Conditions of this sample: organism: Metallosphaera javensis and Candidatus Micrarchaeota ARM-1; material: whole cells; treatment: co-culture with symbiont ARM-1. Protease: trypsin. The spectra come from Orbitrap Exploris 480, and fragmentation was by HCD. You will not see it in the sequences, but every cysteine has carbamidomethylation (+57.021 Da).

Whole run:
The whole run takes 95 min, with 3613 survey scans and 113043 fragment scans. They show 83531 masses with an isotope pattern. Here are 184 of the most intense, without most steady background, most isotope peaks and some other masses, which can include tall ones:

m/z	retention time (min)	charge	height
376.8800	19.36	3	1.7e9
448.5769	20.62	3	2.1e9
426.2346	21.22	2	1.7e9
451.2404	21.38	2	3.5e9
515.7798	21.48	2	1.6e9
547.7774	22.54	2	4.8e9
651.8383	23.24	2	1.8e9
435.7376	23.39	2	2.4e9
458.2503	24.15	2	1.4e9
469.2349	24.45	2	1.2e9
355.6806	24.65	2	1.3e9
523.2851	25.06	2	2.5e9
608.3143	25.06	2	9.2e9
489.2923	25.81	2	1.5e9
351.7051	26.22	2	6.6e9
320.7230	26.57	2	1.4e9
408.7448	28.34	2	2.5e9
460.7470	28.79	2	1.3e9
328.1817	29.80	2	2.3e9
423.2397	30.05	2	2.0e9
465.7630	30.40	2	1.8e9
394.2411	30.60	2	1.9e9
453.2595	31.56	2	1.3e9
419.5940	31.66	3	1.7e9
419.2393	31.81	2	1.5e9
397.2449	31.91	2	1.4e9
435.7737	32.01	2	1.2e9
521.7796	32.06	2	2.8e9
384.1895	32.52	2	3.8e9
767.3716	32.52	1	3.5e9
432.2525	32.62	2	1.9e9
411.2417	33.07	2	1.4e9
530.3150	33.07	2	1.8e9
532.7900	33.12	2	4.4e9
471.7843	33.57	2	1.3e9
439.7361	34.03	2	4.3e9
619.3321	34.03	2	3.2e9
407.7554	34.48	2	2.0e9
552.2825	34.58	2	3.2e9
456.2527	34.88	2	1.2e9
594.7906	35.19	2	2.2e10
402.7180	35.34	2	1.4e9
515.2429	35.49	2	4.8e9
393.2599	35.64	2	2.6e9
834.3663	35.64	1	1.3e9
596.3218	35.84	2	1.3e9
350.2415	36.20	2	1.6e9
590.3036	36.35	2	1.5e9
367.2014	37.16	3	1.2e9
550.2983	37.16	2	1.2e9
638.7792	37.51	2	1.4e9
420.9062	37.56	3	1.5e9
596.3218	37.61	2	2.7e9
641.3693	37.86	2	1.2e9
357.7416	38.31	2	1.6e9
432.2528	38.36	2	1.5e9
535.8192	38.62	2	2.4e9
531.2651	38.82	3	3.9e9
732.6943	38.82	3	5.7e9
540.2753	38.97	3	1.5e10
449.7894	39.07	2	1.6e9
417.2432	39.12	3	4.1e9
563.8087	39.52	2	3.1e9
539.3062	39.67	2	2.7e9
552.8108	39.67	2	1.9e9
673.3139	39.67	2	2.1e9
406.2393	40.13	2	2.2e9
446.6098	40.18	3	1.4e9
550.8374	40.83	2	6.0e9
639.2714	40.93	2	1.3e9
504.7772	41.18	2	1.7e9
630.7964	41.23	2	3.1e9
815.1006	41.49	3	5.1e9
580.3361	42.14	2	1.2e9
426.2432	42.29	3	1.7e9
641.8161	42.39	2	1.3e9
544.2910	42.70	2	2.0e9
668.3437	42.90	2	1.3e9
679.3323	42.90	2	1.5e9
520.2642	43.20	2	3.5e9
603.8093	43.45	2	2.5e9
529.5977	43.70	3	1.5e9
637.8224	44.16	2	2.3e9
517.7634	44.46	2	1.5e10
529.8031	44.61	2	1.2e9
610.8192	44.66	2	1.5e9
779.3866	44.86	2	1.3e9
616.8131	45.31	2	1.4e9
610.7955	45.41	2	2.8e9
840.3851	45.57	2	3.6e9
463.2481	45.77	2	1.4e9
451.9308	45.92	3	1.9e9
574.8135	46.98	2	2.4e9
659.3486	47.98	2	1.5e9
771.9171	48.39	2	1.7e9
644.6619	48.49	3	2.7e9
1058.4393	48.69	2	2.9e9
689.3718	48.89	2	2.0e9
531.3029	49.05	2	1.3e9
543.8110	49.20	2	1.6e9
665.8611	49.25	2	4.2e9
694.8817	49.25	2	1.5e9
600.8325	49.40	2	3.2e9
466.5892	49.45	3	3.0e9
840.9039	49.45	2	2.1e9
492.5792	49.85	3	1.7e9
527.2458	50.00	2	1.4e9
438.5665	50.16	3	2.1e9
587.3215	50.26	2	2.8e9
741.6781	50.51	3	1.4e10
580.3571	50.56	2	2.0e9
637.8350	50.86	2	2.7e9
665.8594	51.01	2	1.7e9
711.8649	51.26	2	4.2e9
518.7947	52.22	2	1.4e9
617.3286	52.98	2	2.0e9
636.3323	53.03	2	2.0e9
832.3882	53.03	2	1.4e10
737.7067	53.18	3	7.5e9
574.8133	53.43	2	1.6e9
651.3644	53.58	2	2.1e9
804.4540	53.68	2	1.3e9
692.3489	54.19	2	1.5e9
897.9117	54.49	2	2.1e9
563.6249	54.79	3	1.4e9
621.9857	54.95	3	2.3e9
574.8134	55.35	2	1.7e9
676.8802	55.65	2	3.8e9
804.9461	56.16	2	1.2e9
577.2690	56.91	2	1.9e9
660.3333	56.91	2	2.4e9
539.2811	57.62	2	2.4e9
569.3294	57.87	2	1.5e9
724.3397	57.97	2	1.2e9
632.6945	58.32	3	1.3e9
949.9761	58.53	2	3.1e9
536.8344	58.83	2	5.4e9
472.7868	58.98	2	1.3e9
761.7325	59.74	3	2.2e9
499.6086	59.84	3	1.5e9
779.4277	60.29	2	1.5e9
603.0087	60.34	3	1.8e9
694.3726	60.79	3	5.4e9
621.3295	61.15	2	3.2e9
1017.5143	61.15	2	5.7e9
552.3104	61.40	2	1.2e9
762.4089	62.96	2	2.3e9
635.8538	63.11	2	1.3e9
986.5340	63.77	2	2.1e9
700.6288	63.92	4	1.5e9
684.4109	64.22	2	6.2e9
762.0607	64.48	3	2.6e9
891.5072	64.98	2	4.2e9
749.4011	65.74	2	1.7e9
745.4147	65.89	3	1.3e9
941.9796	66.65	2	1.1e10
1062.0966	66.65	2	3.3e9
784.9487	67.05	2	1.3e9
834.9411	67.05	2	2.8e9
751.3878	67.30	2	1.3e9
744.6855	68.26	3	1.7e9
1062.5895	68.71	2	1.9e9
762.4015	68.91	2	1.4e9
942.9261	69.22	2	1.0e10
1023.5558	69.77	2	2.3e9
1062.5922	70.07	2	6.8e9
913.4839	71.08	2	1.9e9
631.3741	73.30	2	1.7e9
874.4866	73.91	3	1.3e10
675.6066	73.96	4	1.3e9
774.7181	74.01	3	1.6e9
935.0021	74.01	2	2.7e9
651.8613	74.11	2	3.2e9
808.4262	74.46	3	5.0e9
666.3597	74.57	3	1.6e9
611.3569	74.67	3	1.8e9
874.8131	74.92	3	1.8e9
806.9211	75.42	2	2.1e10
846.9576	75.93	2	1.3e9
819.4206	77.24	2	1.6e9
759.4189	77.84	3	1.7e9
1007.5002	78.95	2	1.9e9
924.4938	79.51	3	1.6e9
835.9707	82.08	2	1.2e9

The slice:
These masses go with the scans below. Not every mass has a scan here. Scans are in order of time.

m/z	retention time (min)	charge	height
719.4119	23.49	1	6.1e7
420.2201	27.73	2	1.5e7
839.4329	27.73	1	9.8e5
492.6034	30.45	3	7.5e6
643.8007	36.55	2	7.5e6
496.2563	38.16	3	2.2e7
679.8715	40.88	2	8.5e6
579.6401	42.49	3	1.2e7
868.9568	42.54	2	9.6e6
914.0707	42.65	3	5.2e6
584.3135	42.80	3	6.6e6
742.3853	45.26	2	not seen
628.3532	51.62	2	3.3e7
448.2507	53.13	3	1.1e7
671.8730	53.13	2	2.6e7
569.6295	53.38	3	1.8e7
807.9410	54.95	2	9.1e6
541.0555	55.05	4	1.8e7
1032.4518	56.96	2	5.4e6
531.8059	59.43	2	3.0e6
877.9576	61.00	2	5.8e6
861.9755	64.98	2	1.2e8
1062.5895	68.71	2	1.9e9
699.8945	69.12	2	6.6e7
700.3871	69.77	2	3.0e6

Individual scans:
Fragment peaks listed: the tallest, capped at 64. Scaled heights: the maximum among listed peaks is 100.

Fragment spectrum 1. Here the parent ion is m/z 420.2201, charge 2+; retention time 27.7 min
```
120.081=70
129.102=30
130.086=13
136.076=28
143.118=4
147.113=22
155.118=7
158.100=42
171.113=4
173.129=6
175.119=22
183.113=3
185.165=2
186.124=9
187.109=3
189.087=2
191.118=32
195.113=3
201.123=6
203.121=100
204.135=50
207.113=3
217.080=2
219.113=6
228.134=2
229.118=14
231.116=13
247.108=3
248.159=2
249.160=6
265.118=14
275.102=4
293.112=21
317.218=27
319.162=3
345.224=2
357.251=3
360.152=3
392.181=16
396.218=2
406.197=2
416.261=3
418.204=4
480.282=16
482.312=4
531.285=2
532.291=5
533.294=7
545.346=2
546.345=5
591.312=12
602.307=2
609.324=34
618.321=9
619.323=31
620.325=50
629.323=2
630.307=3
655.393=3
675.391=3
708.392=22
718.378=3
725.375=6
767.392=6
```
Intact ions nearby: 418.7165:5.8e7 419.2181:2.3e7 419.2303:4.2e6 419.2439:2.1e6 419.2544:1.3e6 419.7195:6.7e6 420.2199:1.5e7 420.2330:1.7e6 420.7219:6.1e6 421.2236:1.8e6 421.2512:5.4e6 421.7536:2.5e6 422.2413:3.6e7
Fragment assignments: 147.113 (y1) | 204.135 (y2) | 317.218 (y3) | 480.282 (y4) | 609.324 (y5) | 708.392 (y6) | 231.116 (b2) | 129.102 (y1-18) | 130.086 (y1-17) | 186.124 (y2-18) | 187.109 (y2-17) | 591.312 (y5-18) | 203.121 (a2) | 143.118 (internal IG-28) | 171.113 (internal IG) | 201.123 (internal VE-28) | 229.118 (internal VE) | 265.118 (internal EY-28) | 275.102 (internal EY-18) | 293.112 (internal EY) | 392.181 (internal VEY) | 406.197 (internal EYI) | 136.076 (immonium Y)
Best match: MVEYIGK
Confidence in the match: high

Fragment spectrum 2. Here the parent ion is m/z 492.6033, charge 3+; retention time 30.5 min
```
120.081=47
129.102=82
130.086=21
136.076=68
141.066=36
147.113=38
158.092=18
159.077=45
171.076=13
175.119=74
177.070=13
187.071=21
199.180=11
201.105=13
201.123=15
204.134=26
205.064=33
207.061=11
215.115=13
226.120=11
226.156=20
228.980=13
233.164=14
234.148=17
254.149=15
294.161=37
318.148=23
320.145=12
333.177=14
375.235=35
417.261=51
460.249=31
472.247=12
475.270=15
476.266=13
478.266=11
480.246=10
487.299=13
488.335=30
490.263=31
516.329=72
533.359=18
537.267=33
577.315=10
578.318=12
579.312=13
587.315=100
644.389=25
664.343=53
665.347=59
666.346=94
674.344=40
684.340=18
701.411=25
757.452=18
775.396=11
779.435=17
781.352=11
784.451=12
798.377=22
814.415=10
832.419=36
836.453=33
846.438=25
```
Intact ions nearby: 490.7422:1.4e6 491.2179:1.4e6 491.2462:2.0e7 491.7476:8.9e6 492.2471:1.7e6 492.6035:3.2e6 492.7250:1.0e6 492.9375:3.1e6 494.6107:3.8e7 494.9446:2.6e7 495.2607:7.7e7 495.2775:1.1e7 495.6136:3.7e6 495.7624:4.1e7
Fragment assignments: 175.119 (y1) | 375.235 (y3) | 490.263 (y4) | 587.315 (y5) | 294.161 (y5^2) | 674.344 (y6) | 775.396 (y7) | 832.419 (y8) | 417.261 (b3) | 516.329 (b4) | 644.389 (b5) | 701.411 (b6) | 158.092 (y1-17) | 472.247 (y4-18) | 784.451 (b7-18) | 488.335 (a4) | 120.081 (immonium F)
Best match: RIFVQGTSPDSIR
Confidence in the match: high

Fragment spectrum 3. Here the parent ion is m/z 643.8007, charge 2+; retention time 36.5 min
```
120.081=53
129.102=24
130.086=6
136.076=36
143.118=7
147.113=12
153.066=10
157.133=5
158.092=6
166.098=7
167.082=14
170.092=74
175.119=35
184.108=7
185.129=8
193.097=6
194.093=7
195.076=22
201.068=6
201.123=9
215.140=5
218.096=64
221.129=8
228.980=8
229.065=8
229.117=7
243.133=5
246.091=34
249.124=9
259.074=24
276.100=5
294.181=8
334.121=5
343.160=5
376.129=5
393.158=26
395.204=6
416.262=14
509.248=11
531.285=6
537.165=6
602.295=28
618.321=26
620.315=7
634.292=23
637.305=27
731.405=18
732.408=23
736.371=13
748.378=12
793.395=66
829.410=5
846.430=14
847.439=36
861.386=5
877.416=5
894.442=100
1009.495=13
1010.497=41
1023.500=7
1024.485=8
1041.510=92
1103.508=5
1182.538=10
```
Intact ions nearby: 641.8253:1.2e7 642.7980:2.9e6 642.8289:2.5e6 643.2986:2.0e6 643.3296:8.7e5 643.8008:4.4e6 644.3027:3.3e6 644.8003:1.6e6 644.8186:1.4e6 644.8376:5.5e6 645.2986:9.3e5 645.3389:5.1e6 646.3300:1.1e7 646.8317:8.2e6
Fragment assignments: 175.119 (y1) | 395.204 (y3) | 509.248 (y4) | 637.305 (y5) | 736.371 (y6) | 793.395 (y7) | 894.442 (y8) | 1041.510 (y9) | 246.091 (b2) | 393.158 (b3) | 158.092 (y1-17) | 877.416 (y8-17) | 1023.500 (y9-18) | 1024.485 (y9-17) | 229.065 (b2-17) | 376.129 (b3-17) | 218.096 (a2) | 221.129 (internal FT-28) | 249.124 (internal FT) | 120.081 (immonium F) | 136.076 (immonium Y)
Best match: NMFTGVQNGYR
Confidence in the match: high
Likely interfering peptide: QM(ox)YDLSDQIR [z=2] - 276.100 (b2) | 416.262 (y3) | 531.285 (y4) | 618.321 (y5) | 731.405 (y6) | 846.430 (y7) | 1009.495 (y8)

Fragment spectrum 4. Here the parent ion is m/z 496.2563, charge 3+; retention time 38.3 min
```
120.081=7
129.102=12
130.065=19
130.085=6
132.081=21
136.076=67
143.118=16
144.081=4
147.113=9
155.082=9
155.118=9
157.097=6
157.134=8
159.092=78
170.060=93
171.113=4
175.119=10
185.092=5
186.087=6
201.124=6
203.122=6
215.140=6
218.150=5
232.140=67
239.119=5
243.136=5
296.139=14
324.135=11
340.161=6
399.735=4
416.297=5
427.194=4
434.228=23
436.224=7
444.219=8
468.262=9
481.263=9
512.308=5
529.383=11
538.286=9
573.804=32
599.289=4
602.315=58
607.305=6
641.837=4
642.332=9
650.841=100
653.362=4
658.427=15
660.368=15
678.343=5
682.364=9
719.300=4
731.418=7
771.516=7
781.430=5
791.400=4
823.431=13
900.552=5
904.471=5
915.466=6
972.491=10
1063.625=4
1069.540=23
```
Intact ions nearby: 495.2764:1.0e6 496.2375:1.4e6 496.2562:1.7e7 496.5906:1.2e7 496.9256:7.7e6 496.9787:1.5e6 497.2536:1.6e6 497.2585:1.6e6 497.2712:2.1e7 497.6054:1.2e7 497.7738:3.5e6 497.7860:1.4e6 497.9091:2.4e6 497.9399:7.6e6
Fragment assignments: 175.119 (y1) | 232.140 (y2) | 444.219 (y4) | 399.735 (y7^2) | 481.263 (y8^2) | 538.286 (y9^2) | 573.804 (y10^2) | 602.315 (y11^2) | 650.841 (y12^2) | 434.228 (y12^3) | 427.194 (y4-17) | 682.364 (y6-17) | 781.430 (y7-17) | 641.837 (y12-18^2) | 642.332 (y12-17^2) | 155.082 (internal PG) | 186.087 (internal AN) | 340.161 (internal PGAN) | 136.076 (immonium Y) | 159.092 (immonium W)
Best match: WPGANYVVRPDGR
Confidence in the match: high

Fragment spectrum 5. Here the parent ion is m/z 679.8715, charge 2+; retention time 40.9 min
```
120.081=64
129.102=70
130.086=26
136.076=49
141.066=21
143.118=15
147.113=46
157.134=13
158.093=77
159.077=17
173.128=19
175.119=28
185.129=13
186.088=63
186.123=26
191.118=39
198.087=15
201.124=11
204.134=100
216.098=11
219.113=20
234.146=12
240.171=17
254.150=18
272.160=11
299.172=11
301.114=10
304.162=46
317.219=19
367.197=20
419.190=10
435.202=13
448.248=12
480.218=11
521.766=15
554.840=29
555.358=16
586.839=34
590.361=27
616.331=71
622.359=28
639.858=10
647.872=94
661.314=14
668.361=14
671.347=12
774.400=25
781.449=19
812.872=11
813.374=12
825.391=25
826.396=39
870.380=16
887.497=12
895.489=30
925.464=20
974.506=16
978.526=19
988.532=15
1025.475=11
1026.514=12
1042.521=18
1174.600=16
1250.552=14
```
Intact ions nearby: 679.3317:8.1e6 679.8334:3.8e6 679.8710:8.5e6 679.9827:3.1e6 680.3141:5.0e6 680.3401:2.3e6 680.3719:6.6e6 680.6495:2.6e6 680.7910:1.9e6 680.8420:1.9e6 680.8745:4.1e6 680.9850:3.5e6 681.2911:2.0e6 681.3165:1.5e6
Fragment assignments: 147.113 (y1) | 204.134 (y2) | 317.219 (y3) | 586.839 (y10^2) | 622.359 (y11^2) | 668.361 (b6) | 781.449 (b7) | 895.489 (b8) | 448.248 (b8^2) | 1042.521 (b9) | 521.766 (b9^2) | 129.102 (y1-18) | 130.086 (y1-17) | 186.123 (y2-18) | 554.840 (y10-64^2) | 590.361 (y11-64^2) | 978.526 (b9-64) | 159.077 (a2) | 647.872 (precursor-64^2)
Best match: DAPK(me)ELLNM(ox)IGK
Confidence in the match: medium
Alternative assignments: DAPKE(me)LLNM(ox)IGK - very low
These differ only in where the modification sits.

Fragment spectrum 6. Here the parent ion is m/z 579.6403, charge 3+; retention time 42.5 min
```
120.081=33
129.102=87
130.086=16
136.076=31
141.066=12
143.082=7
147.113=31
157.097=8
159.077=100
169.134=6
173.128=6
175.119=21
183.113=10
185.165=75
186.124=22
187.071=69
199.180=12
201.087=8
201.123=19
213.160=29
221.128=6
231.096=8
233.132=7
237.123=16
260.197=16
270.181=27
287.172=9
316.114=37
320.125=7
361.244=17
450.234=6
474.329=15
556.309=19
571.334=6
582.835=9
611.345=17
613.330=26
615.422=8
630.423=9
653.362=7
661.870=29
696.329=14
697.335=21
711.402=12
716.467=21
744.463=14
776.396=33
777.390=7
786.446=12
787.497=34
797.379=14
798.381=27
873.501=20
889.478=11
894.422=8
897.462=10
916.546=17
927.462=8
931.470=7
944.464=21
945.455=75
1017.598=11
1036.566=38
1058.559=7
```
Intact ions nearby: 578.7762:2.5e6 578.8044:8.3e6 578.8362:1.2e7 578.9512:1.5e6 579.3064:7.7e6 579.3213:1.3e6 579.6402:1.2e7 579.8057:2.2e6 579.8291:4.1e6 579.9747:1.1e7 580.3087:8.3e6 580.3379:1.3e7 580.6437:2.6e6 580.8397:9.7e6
Fragment assignments: 147.113 (y1) | 260.197 (y2) | 361.244 (y3) | 474.329 (y4) | 630.423 (y6) | 744.463 (y7) | 873.501 (y8) | 1036.566 (y9) | 582.835 (y10^2) | 611.345 (y11^2) | 661.870 (y12^2) | 711.402 (y13^2) | 187.071 (b2) | 316.114 (b3) | 129.102 (y1-18) | 130.086 (y1-17) | 653.362 (y12-17^2) | 159.077 (a2) | 270.181 (internal GVL) | 287.172 (internal TGK) | 450.234 (internal TGKY) | 136.076 (immonium Y)
Best match: DAEVTGKYENGVLTLK
Confidence in the match: high
Likely interfering peptide: AATEATTLILR [z=2] - 143.082 (b2) | 175.119 (y1) | 615.422 (y5) | 716.467 (y6) | 916.546 (y8) | 1017.598 (y9)

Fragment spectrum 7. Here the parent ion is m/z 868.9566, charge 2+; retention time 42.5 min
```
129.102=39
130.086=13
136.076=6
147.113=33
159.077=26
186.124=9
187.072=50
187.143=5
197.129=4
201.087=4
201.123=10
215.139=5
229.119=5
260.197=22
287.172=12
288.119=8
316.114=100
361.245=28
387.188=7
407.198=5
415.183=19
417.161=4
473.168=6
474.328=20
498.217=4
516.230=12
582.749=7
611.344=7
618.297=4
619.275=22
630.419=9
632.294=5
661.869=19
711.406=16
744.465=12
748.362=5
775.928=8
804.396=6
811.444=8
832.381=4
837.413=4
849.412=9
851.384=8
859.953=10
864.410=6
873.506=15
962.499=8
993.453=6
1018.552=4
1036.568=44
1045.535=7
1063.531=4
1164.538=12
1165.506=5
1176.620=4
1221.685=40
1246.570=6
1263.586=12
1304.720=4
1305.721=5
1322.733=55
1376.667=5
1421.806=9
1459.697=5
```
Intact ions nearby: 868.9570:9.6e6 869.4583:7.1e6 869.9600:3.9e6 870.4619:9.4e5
The same neutral mass as scan 6, at another charge and at about the same time. Shared peaks include scan 6's y4, y6, y7, y8, y9, y11^2, y12^2 and y13^2.
Fragment assignments: 147.113 (y1) | 260.197 (y2) | 361.245 (y3) | 474.328 (y4) | 630.419 (y6) | 744.465 (y7) | 873.506 (y8) | 1036.568 (y9) | 1221.685 (y11) | 611.344 (y11^2) | 1322.733 (y12) | 661.869 (y12^2) | 1421.806 (y13) | 711.406 (y13^2) | 775.928 (y14^2) | 811.444 (y15^2) | 187.072 (b2) | 316.114 (b3) | 415.183 (b4) | 516.230 (b5) | 864.410 (b8) | 993.453 (b9) | 1263.586 (b12) | 632.294 (b12^2) | 1376.667 (b13) | 129.102 (y1-18) | 130.086 (y1-17) | 1018.552 (y9-18) | 1304.720 (y12-18) | 498.217 (b5-18) | 1246.570 (b12-17) | 1459.697 (b14-18) | 159.077 (a2) | 288.119 (a3) | 387.188 (a4) | 859.953 (precursor-18^2) | 186.124 (internal GK) | 187.143 (internal LT-28) | 197.129 (internal LT-18) | 201.087 (internal AE) | 201.123 (internal VT) | 215.139 (internal LT) | 229.119 (internal EV) | 287.172 (internal TGK) | 136.076 (immonium Y) | 1305.721 (y12-18 M+1)
Best match: DAEVTGKYENGVLTLK
Confidence in the match: high

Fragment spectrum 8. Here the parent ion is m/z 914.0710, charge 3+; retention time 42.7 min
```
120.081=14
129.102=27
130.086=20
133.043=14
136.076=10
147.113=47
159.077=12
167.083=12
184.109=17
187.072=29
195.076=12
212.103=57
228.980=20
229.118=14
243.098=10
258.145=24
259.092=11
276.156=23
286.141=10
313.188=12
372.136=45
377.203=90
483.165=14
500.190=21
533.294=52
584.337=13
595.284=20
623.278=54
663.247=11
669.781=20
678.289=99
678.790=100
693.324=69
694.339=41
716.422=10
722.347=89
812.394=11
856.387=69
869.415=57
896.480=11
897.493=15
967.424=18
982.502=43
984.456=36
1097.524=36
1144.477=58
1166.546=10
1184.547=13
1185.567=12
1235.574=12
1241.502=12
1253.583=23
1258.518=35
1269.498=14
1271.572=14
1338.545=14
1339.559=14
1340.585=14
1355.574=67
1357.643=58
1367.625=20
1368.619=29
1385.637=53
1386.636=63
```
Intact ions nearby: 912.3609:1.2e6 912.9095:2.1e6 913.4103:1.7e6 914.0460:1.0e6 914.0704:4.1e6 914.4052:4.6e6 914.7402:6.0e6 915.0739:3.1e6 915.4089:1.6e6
Fragment assignments: 147.113 (y1) | 276.156 (y2) | 377.203 (y3) | 533.294 (y5) | 693.324 (y6) | 856.387 (y7) | 1144.477 (y9) | 1258.518 (y10) | 1355.574 (y11) | 678.289 (y11^2) | 187.072 (b2) | 286.141 (b3) | 623.278 (b6) | 722.347 (b7) | 869.415 (b8) | 982.502 (b9) | 1097.524 (b10) | 1385.637 (b13) | 129.102 (y1-18) | 130.086 (y1-17) | 967.424 (y8-17) | 1241.502 (y10-17) | 1338.545 (y11-17) | 669.781 (y11-17^2) | 1166.546 (b11-18) | 1253.583 (b12-18) | 1367.625 (b13-18) | 1368.619 (b13-17) | 159.077 (a2) | 258.145 (a3) | 595.284 (a6) | 1357.643 (a13) | 184.109 (internal NP-28) | 212.103 (internal NP) | 229.118 (internal EV) | 372.136 (internal PNC) | 500.190 (internal PNCQ) | 120.081 (immonium F) | 133.043 (immonium C(cam)) | 136.076 (immonium Y) | 678.790 (y11^2 M+1) | 1339.559 (y11-17 M+1) | 1386.636 (b13 M+1)
Best match: GEVEAHVFIDSSNPNCQYCGVTEK
Confidence in the match: high

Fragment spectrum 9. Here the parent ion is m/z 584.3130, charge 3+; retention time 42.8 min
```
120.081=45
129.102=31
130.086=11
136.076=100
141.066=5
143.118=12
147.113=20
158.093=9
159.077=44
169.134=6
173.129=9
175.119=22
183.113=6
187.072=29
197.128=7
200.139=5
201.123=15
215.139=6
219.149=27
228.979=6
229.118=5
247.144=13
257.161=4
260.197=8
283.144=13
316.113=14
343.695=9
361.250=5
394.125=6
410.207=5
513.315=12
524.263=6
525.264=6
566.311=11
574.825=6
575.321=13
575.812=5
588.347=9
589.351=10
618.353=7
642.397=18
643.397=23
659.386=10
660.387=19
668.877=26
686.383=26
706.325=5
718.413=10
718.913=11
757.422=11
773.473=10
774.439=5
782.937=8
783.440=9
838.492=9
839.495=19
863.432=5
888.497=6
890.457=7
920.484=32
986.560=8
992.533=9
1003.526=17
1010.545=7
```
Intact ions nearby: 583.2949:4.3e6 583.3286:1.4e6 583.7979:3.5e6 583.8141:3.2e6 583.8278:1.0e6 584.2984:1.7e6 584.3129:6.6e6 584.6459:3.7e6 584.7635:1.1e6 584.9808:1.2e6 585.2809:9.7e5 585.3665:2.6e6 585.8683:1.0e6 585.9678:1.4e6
Fragment assignments: 147.113 (y1) | 260.197 (y2) | 361.250 (y3) | 618.353 (y11^2) | 668.877 (y12^2) | 718.413 (y13^2) | 782.937 (y14^2) | 187.072 (b2) | 316.113 (b3) | 129.102 (y1-18) | 130.086 (y1-17) | 159.077 (a2) | 136.076 (immonium Y) | 718.913 (y13^2 M+1) | 783.440 (y14^2 M+1)
Best match: DAEVTGK(me)YENGVLTLK
Confidence in the match: very low
Alternative assignments: DAEVTGKYE(me)NGVLTLK - very low
These differ only in where the modification sits.

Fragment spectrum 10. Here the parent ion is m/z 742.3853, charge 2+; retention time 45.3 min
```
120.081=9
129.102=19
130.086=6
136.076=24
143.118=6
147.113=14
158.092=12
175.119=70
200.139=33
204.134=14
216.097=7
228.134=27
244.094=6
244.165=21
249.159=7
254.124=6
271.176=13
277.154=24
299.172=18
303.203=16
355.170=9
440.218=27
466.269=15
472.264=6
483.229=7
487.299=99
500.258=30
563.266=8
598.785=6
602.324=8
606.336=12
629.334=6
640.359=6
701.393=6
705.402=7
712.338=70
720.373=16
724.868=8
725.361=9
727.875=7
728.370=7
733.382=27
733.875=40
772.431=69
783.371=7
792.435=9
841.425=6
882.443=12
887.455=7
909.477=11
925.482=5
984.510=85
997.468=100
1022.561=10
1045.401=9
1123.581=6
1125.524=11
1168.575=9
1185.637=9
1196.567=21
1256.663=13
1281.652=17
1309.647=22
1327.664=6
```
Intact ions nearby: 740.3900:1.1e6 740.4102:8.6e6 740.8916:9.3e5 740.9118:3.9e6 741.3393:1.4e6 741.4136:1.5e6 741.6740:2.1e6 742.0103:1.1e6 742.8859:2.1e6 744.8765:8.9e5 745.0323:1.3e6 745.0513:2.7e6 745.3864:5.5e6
Fragment assignments: 175.119 (y1) | 487.299 (y4) | 602.324 (y5) | 701.393 (y6) | 772.431 (y7) | 887.455 (y8) | 984.510 (y9) | 500.258 (b5) | 712.338 (b7) | 783.371 (b8) | 882.443 (b9) | 997.468 (b10) | 1125.524 (b11) | 563.266 (b11^2) | 1196.567 (b12) | 598.785 (b12^2) | 1309.647 (b13) | 158.092 (y1-17) | 271.176 (y2-17) | 1123.581 (y10-17) | 483.229 (b5-17) | 472.264 (a5) | 1168.575 (a12) | 1281.652 (a13) | 733.382 (precursor-18^2) | 733.875 (precursor-17^2) | 216.097 (internal TN) | 244.094 (internal DQ)
Best match: GATNRPDAVDQALR
Confidence in the match: high

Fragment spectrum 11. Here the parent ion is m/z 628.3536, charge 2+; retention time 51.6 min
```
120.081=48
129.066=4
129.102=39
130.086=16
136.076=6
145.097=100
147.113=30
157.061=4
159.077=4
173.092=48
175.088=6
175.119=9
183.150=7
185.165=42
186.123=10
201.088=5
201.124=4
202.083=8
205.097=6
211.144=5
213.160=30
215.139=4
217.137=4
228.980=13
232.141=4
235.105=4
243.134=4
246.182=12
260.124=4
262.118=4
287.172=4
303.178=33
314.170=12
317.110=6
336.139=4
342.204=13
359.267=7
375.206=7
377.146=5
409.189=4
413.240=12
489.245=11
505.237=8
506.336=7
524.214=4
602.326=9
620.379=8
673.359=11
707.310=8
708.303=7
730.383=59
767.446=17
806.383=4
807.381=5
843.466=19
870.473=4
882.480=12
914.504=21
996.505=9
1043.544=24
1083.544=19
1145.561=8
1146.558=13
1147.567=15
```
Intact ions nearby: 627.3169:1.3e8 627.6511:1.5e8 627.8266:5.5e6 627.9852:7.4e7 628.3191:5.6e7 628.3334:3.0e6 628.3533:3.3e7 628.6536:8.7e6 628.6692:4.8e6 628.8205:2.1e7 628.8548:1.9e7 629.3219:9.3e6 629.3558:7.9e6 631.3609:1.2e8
Fragment assignments: 175.119 (y1) | 303.178 (y2) | 489.245 (y4) | 602.326 (y5) | 673.359 (y6) | 730.383 (y7) | 843.466 (y8) | 914.504 (y9) | 1043.544 (y10) | 213.160 (b2) | 342.204 (b3) | 413.240 (b4) | 185.165 (a2) | 314.170 (internal LEA)
Best match: VLEALGAIADQR
Confidence in the match: high

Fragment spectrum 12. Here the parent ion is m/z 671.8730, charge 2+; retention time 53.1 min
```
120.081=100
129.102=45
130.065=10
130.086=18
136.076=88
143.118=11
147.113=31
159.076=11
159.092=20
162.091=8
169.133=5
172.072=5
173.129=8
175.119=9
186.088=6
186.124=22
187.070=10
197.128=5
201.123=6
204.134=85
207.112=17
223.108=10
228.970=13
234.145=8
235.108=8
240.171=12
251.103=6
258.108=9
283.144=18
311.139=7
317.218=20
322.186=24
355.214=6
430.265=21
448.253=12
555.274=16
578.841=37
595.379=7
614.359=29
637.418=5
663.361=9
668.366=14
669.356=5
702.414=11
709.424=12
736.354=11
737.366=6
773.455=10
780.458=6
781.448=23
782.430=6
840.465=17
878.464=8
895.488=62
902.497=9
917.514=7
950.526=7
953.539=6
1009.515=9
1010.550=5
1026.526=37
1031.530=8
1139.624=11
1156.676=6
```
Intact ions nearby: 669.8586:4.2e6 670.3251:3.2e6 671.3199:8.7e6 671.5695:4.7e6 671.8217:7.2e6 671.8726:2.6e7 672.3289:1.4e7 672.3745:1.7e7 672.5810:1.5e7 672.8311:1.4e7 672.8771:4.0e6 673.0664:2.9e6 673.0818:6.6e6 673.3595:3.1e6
Fragment assignments: 147.113 (y1) | 204.134 (y2) | 317.218 (y3) | 448.253 (y4) | 917.514 (y8) | 1156.676 (y10) | 578.841 (y10^2) | 614.359 (y11^2) | 187.070 (b2) | 555.274 (b5) | 668.366 (b6) | 781.448 (b7) | 895.488 (b8) | 1026.526 (b9) | 1139.624 (b10) | 129.102 (y1-18) | 130.086 (y1-17) | 186.124 (y2-18) | 878.464 (b8-17) | 1009.515 (b9-17) | 159.076 (a2) | 663.361 (precursor-17^2) | 240.171 (internal PK(me)) | 595.379 (internal PK(me)ELL) | 709.424 (internal PK(me)ELLN)
Best match: DAPK(me)ELLNMIGK
Confidence in the match: fairly high

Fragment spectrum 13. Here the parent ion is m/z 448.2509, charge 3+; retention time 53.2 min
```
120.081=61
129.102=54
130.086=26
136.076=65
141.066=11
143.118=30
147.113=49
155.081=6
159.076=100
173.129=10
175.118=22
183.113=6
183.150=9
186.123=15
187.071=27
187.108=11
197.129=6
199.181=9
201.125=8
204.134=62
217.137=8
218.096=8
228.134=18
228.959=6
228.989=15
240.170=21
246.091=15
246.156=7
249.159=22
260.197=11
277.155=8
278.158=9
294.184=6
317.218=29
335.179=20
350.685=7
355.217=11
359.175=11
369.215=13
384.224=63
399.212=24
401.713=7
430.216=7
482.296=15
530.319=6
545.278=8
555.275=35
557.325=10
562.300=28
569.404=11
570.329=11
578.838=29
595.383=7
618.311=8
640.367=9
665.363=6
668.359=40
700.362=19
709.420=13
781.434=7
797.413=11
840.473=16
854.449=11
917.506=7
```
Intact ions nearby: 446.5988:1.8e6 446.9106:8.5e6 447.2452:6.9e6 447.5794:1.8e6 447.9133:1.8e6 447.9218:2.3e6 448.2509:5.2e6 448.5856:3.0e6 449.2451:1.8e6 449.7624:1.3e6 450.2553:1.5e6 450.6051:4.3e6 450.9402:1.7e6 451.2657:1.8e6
The same neutral mass as scan 12, at another charge and at about the same time. Shared peaks include scan 12's b5, b6, b7, y1, y2, y3, y8 and y10^2.
Fragment assignments: 147.113 (y1) | 204.134 (y2) | 317.218 (y3) | 562.300 (y5) | 917.506 (y8) | 530.319 (y9^2) | 578.838 (y10^2) | 187.071 (b2) | 555.275 (b5) | 668.359 (b6) | 781.434 (b7) | 129.102 (y1-18) | 130.086 (y1-17) | 186.123 (y2-18) | 187.108 (y2-17) | 545.278 (y5-17) | 570.329 (y10-17^2) | 159.076 (a2) | 640.367 (a6) | 359.175 (internal LNM) | 369.215 (internal PK(me)E) | 482.296 (internal PK(me)EL) | 595.383 (internal PK(me)ELL) | 709.420 (internal PK(me)ELLN)
Best match: DAPK(me)ELLNMIGK
Confidence in the match: fairly high

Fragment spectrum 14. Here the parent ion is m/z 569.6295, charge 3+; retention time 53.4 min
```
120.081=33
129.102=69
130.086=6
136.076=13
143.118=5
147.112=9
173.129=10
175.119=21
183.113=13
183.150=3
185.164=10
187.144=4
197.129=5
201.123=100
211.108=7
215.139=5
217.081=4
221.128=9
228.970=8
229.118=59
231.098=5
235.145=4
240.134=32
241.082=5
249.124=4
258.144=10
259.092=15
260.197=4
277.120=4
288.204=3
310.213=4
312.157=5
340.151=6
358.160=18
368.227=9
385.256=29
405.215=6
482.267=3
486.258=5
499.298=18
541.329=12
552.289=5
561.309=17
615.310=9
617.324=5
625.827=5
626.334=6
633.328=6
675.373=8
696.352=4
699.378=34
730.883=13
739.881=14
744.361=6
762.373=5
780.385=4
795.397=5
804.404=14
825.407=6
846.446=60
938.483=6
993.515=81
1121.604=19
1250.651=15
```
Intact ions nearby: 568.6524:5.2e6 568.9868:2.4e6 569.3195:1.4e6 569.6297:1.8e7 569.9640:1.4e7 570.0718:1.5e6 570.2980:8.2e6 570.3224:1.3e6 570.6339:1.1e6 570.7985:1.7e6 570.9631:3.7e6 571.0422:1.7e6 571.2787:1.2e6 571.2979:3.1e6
Fragment assignments: 147.112 (y1) | 260.197 (y2) | 1121.604 (y9) | 561.309 (y9^2) | 1250.651 (y10) | 625.827 (y10^2) | 739.881 (y12^2) | 804.404 (y13^2) | 229.118 (b2) | 358.160 (b3) | 129.102 (y1-18) | 130.086 (y1-17) | 617.324 (y10-17^2) | 730.883 (y12-18^2) | 795.397 (y13-18^2) | 211.108 (b2-18) | 340.151 (b3-18) | 201.123 (a2) | 120.081 (immonium F) | 626.334 (y10^2 M+1)
Best match: VEEVERFFEANPIK
Confidence in the match: fairly high

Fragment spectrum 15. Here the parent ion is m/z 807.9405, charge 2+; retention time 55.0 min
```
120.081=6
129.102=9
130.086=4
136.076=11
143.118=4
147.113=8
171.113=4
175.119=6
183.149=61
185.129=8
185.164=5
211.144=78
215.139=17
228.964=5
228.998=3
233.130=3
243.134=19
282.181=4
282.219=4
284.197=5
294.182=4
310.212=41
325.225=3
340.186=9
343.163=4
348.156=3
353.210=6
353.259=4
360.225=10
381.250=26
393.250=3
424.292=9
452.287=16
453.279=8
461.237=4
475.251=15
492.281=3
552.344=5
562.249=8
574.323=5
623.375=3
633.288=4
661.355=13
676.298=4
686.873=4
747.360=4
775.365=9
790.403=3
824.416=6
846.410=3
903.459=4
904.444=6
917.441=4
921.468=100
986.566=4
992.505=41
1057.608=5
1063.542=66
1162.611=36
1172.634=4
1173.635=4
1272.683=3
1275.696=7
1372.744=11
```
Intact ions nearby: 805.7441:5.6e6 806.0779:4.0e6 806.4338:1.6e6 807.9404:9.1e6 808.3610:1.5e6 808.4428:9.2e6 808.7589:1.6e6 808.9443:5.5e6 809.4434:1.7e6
Fragment assignments: 147.113 (y1) | 360.225 (y3) | 475.251 (y4) | 574.323 (y5) | 661.355 (y6) | 824.416 (y7) | 921.468 (y8) | 461.237 (y8^2) | 992.505 (y9) | 1063.542 (y10) | 1162.611 (y11) | 1275.696 (y12) | 1372.744 (y13) | 686.873 (y13^2) | 243.134 (b2) | 340.186 (b3) | 552.344 (b5) | 623.375 (b6) | 129.102 (y1-18) | 130.086 (y1-17) | 903.459 (y8-18) | 904.444 (y8-17) | 215.139 (a2) | 143.118 (internal VA-28) | 171.113 (internal VA) | 183.149 (internal PL-28) | 211.144 (internal PL) | 284.197 (internal LVA) | 310.212 (internal PLV) | 348.156 (internal PYS) | 381.250 (internal PLVA) | 452.287 (internal PLVAA) | 562.249 (internal PYSVD) | 676.298 (internal PYSVDN) | 136.076 (immonium Y)
Best match: LEPLVAAPYSVDNVK
Confidence in the match: high

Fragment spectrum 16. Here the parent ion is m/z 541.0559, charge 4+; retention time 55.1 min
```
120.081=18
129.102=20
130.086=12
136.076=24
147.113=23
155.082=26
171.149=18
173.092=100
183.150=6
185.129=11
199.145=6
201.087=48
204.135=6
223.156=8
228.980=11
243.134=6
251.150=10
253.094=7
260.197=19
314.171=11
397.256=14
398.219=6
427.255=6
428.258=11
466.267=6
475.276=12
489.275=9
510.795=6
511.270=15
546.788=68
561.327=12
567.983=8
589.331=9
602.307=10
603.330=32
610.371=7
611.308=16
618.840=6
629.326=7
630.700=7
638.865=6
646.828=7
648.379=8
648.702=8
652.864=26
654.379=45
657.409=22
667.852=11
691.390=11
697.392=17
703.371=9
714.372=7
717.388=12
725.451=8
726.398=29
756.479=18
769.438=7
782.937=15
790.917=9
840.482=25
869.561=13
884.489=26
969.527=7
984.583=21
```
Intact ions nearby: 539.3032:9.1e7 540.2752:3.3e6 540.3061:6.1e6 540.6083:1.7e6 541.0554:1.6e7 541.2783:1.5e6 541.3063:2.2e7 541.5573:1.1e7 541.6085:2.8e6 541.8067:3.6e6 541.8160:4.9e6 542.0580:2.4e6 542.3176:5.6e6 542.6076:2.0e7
Fragment assignments: 147.113 (y1) | 260.197 (y2) | 397.256 (y3) | 657.409 (y5) | 756.479 (y6) | 869.561 (y7) | 984.583 (y8) | 561.327 (y9^2) | 618.840 (y10^2) | 630.700 (y16^3) | 654.379 (y17^3) | 697.392 (y18^3) | 201.087 (b2) | 646.828 (b12^2) | 703.371 (b13^2) | 129.102 (y1-18) | 130.086 (y1-17) | 173.092 (a2) | 223.156 (internal LH-28) | 251.150 (internal LH) | 253.094 (internal DH) | 398.219 (internal FLH) | 120.081 (immonium F)
Best match: AEAAAK(me)LLE(me)DHDLVFLHIK
Confidence in the match: medium
Alternative assignments: AEAAAK(me)LLED(me)HDLVFLHIK - very low
These differ only in where the modification sits.

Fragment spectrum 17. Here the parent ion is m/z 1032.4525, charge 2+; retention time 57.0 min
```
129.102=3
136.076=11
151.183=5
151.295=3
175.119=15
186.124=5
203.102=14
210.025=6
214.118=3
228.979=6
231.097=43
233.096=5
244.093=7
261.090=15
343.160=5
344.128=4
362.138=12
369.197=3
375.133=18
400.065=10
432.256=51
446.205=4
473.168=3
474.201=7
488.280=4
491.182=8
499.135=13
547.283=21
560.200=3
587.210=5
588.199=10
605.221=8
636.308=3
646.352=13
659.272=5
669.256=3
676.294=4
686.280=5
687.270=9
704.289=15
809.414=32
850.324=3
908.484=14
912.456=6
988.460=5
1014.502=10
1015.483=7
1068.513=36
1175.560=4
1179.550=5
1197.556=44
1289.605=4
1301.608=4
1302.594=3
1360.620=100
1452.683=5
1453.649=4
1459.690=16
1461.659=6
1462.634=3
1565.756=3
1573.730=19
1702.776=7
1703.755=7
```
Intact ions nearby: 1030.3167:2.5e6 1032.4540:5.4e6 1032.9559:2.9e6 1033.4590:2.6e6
Fragment assignments: 175.119 (y1) | 432.256 (y4) | 547.283 (y5) | 646.352 (y6) | 809.414 (y7) | 908.484 (y8) | 1068.513 (y9) | 1197.556 (y10) | 1360.620 (y11) | 1459.690 (y12) | 1573.730 (y13) | 1702.776 (y14) | 231.097 (b2) | 362.138 (b3) | 491.182 (b4) | 605.221 (b5) | 704.289 (b6) | 1179.550 (y10-18) | 344.128 (b3-18) | 473.168 (b4-18) | 587.210 (b5-18) | 588.199 (b5-17) | 686.280 (b6-18) | 687.270 (b6-17) | 850.324 (b7-17) | 203.102 (a2) | 676.294 (a6) | 186.124 (internal NV-28) | 214.118 (internal NV) | 233.096 (internal EM-28) | 244.093 (internal EN) | 261.090 (internal EM) | 343.160 (internal ENV) | 375.133 (internal MEN) | 474.201 (internal MENV) | 136.076 (immonium Y)
Best match: TEMENVYECVYVDGTVR
Confidence in the match: high

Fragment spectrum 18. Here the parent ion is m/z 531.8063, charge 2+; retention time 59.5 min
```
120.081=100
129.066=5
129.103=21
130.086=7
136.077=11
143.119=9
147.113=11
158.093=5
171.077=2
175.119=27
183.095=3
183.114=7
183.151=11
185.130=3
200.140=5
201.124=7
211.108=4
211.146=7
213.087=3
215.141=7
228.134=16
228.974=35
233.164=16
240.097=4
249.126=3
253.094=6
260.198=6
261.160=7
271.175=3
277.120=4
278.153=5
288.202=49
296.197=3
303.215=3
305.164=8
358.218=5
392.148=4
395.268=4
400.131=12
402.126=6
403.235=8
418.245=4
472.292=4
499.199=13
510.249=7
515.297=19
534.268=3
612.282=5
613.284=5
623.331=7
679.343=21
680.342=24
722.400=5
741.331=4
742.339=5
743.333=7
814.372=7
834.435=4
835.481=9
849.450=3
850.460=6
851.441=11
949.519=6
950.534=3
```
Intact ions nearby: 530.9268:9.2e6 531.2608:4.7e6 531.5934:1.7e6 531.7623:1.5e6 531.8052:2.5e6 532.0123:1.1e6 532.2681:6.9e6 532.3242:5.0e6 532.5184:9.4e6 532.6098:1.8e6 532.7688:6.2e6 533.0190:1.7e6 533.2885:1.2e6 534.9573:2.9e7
Fragment assignments: 147.113 (y1) | 278.153 (y2) | 510.249 (y4) | 623.331 (y5) | 722.400 (y6) | 835.481 (y7) | 418.245 (y7^2) | 949.519 (y8) | 228.134 (b2) | 129.103 (y1-18) | 130.086 (y1-17) | 211.108 (b2-17) | 200.140 (a2)
Best match: INLVLTMMK
Confidence in the match: fairly high

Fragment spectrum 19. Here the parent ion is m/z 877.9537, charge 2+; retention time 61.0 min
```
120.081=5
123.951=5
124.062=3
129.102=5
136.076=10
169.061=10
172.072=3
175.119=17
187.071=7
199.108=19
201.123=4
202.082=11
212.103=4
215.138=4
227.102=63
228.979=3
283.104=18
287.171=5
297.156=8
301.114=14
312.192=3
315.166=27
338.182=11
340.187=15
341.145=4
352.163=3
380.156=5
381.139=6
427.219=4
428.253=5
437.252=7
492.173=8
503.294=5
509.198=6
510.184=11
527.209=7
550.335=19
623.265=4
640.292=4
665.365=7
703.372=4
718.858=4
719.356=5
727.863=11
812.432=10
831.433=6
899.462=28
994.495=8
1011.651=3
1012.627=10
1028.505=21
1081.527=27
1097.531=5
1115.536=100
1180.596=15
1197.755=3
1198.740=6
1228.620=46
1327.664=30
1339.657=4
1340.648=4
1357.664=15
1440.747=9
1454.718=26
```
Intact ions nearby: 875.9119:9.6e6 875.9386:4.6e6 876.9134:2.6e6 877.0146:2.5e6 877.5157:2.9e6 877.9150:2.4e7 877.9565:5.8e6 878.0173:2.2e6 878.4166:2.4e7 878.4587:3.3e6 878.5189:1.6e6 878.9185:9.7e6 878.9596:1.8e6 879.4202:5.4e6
Fragment assignments: 175.119 (y1) | 503.294 (y5) | 703.372 (y7) | 831.433 (y8) | 994.495 (y9) | 1081.527 (y10) | 1180.596 (y11) | 1327.664 (y12) | 1440.747 (y13) | 202.082 (b2) | 315.166 (b3) | 428.253 (b4) | 297.156 (b3-18) | 287.171 (a3) | 120.081 (immonium F) | 136.076 (immonium Y)
Best match: NSLIFVSYQAEGTLGR
Confidence in the match: high

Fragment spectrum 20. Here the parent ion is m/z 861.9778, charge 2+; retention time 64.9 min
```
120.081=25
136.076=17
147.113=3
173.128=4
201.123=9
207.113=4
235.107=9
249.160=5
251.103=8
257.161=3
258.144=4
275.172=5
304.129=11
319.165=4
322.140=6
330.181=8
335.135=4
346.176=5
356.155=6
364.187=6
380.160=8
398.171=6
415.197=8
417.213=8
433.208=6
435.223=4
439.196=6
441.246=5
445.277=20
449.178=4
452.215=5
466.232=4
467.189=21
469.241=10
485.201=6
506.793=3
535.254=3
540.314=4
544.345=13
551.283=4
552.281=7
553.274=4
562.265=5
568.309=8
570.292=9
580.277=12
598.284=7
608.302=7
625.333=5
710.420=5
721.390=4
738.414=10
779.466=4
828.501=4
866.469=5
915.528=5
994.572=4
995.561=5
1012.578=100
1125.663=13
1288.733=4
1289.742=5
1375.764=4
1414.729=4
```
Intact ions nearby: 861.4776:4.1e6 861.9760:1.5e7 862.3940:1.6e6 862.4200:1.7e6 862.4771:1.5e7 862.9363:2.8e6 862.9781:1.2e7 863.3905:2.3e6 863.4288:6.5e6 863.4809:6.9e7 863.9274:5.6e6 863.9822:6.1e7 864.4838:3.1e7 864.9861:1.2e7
Fragment assignments: 147.113 (y1) | 275.172 (y2) | 445.277 (y4) | 544.345 (y5) | 828.501 (y8) | 915.528 (y9) | 1012.578 (y10) | 506.793 (y10^2) | 1125.663 (y11) | 1288.733 (y12) | 1375.764 (y13) | 201.123 (b2) | 435.223 (b4) | 598.284 (b5) | 257.161 (y2-18) | 258.144 (y2-17) | 994.572 (y10-18) | 995.561 (y10-17) | 330.181 (b3-18) | 417.213 (b4-18) | 580.277 (b5-18) | 173.128 (a2) | 570.292 (a5) | 207.113 (internal SF-28) | 235.107 (internal SF) | 251.103 (internal SY) | 304.129 (internal SFS-18) | 322.140 (internal SFS) | 346.176 (internal SYI-18) | 356.155 (internal PSGN) | 364.187 (internal SYI) | 380.160 (internal FSY-18) | 398.171 (internal FSY) | 469.241 (internal PSGNI) | 485.201 (internal SFSY) | 568.309 (internal PSGNIV) | 120.081 (immonium F) | 136.076 (immonium Y) | 1289.742 (y12 M+1)
Best match: ISFSYIPSGNIVGIQK
Confidence in the match: high

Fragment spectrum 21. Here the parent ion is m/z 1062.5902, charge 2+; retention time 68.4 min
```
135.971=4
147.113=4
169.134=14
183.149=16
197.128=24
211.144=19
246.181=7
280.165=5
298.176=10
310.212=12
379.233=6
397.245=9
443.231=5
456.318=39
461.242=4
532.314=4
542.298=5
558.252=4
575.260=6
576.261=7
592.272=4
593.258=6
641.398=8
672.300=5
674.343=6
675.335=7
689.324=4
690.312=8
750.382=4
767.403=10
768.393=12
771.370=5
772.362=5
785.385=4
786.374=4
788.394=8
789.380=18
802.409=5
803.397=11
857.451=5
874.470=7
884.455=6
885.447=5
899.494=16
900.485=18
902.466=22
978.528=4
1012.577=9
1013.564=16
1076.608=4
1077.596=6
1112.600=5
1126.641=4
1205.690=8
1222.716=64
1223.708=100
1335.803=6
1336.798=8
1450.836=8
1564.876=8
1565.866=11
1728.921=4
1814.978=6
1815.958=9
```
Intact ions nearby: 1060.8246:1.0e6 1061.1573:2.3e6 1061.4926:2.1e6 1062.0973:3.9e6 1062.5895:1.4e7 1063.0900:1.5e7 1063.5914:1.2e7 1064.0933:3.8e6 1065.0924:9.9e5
Fragment assignments: -
Best match: no peptide assigned

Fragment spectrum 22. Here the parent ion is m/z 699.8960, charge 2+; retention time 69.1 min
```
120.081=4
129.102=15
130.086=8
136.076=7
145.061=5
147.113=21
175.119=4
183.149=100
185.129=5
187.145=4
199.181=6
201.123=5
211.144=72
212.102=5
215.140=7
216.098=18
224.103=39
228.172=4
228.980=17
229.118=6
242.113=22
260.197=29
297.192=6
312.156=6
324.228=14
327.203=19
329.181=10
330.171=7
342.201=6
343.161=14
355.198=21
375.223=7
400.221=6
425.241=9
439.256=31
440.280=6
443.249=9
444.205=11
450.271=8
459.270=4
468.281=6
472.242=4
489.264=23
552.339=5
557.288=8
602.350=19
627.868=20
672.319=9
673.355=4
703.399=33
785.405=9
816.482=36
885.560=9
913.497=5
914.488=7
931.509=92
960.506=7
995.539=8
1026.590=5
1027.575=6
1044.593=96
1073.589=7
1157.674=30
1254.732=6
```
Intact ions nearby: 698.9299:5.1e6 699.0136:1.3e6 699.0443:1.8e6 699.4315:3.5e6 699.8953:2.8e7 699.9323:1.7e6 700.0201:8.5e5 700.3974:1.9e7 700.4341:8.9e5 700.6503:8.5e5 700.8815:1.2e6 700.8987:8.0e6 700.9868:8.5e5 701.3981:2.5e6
Fragment assignments: 147.113 (y1) | 260.197 (y2) | 375.223 (y3) | 489.264 (y4) | 602.350 (y5) | 703.399 (y6) | 816.482 (y7) | 931.509 (y8) | 1044.593 (y9) | 1157.674 (y10) | 1254.732 (y11) | 627.868 (y11^2) | 145.061 (b2) | 242.113 (b3) | 355.198 (b4) | 468.281 (b5) | 129.102 (y1-18) | 130.086 (y1-17) | 472.242 (y4-17) | 913.497 (y8-18) | 914.488 (y8-17) | 1026.590 (y9-18) | 1027.575 (y9-17) | 224.103 (b3-18) | 450.271 (b5-18) | 327.203 (a4) | 183.149 (internal PL-28) | 187.145 (internal LT-28) | 201.123 (internal LD-28) | 211.144 (internal PL) | 215.140 (internal LT) | 229.118 (internal LD) | 324.228 (internal PLL) | 329.181 (internal TLN) | 342.201 (internal LLD) | 343.161 (internal LND) | 439.256 (internal PLLD) | 443.249 (internal LDLT) | 444.205 (internal TLND) | 552.339 (internal PLLDL)
Best match: GSPLLDLTLNDIK
Confidence in the match: high

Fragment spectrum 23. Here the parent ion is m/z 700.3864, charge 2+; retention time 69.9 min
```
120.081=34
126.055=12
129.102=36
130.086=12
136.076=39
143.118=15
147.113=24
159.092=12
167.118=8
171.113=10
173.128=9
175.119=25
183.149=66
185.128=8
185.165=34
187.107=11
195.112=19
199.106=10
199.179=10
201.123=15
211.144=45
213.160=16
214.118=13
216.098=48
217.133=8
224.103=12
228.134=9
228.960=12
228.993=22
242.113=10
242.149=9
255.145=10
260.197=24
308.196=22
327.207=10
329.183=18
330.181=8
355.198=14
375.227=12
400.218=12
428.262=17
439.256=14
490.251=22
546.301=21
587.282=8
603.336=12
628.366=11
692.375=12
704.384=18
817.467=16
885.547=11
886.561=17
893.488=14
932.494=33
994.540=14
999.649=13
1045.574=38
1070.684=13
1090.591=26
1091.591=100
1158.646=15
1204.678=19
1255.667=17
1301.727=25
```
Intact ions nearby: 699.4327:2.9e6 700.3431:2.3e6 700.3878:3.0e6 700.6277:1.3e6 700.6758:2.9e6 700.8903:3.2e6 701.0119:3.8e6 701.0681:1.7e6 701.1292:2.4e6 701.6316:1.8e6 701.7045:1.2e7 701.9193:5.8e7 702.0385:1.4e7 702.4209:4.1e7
Compared with scan 22, this peptide measures about 0.98 Da heavier. Recurring here: that scan's b3, b4, y1, y2 and y3. Shifted by that mass: that scan's y4 to 490.251, y5 to 603.336, y6 to 704.384, y7 to 817.467, y8 to 932.494.
Fragment assignments: 147.113 (y1) | 260.197 (y2) | 375.227 (y3) | 490.251 (y4) | 603.336 (y5) | 704.384 (y6) | 817.467 (y7) | 932.494 (y8) | 1045.574 (y9) | 628.366 (y11^2) | 242.113 (b3) | 355.198 (b4) | 129.102 (y1-18) | 130.086 (y1-17) | 224.103 (b3-18) | 214.118 (a3) | 439.256 (internal PLLD)
Best match: GSPLLDLTLN(deam)DIK
Confidence in the match: high

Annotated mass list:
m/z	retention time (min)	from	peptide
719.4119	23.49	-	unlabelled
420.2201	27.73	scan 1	MVEYIGK
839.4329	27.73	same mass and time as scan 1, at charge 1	MVEYIGK
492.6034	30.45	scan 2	RIFVQGTSPDSIR
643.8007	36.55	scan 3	NMFTGVQNGYR
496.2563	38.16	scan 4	WPGANYVVRPDGR
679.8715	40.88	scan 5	DAPK(me)ELLNM(ox)IGK (site uncertain)
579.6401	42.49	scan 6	DAEVTGKYENGVLTLK
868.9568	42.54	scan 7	DAEVTGKYENGVLTLK
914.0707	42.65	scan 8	GEVEAHVFIDSSNPNCQYCGVTEK
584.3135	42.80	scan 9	DAEVTGK(me)YENGVLTLK (only a guess)
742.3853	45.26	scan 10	GATNRPDAVDQALR
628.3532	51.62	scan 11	VLEALGAIADQR
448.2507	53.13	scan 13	DAPK(me)ELLNMIGK
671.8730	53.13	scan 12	DAPK(me)ELLNMIGK
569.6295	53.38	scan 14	VEEVERFFEANPIK
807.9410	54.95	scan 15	LEPLVAAPYSVDNVK
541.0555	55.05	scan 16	AEAAAK(me)LLE(me)DHDLVFLHIK (uncertain)
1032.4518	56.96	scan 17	TEMENVYECVYVDGTVR
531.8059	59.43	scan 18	INLVLTMMK
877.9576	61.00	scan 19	NSLIFVSYQAEGTLGR
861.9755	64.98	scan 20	ISFSYIPSGNIVGIQK
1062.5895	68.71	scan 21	unlabelled
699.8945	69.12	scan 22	GSPLLDLTLNDIK
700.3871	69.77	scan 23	GSPLLDLTLN(deam)DIK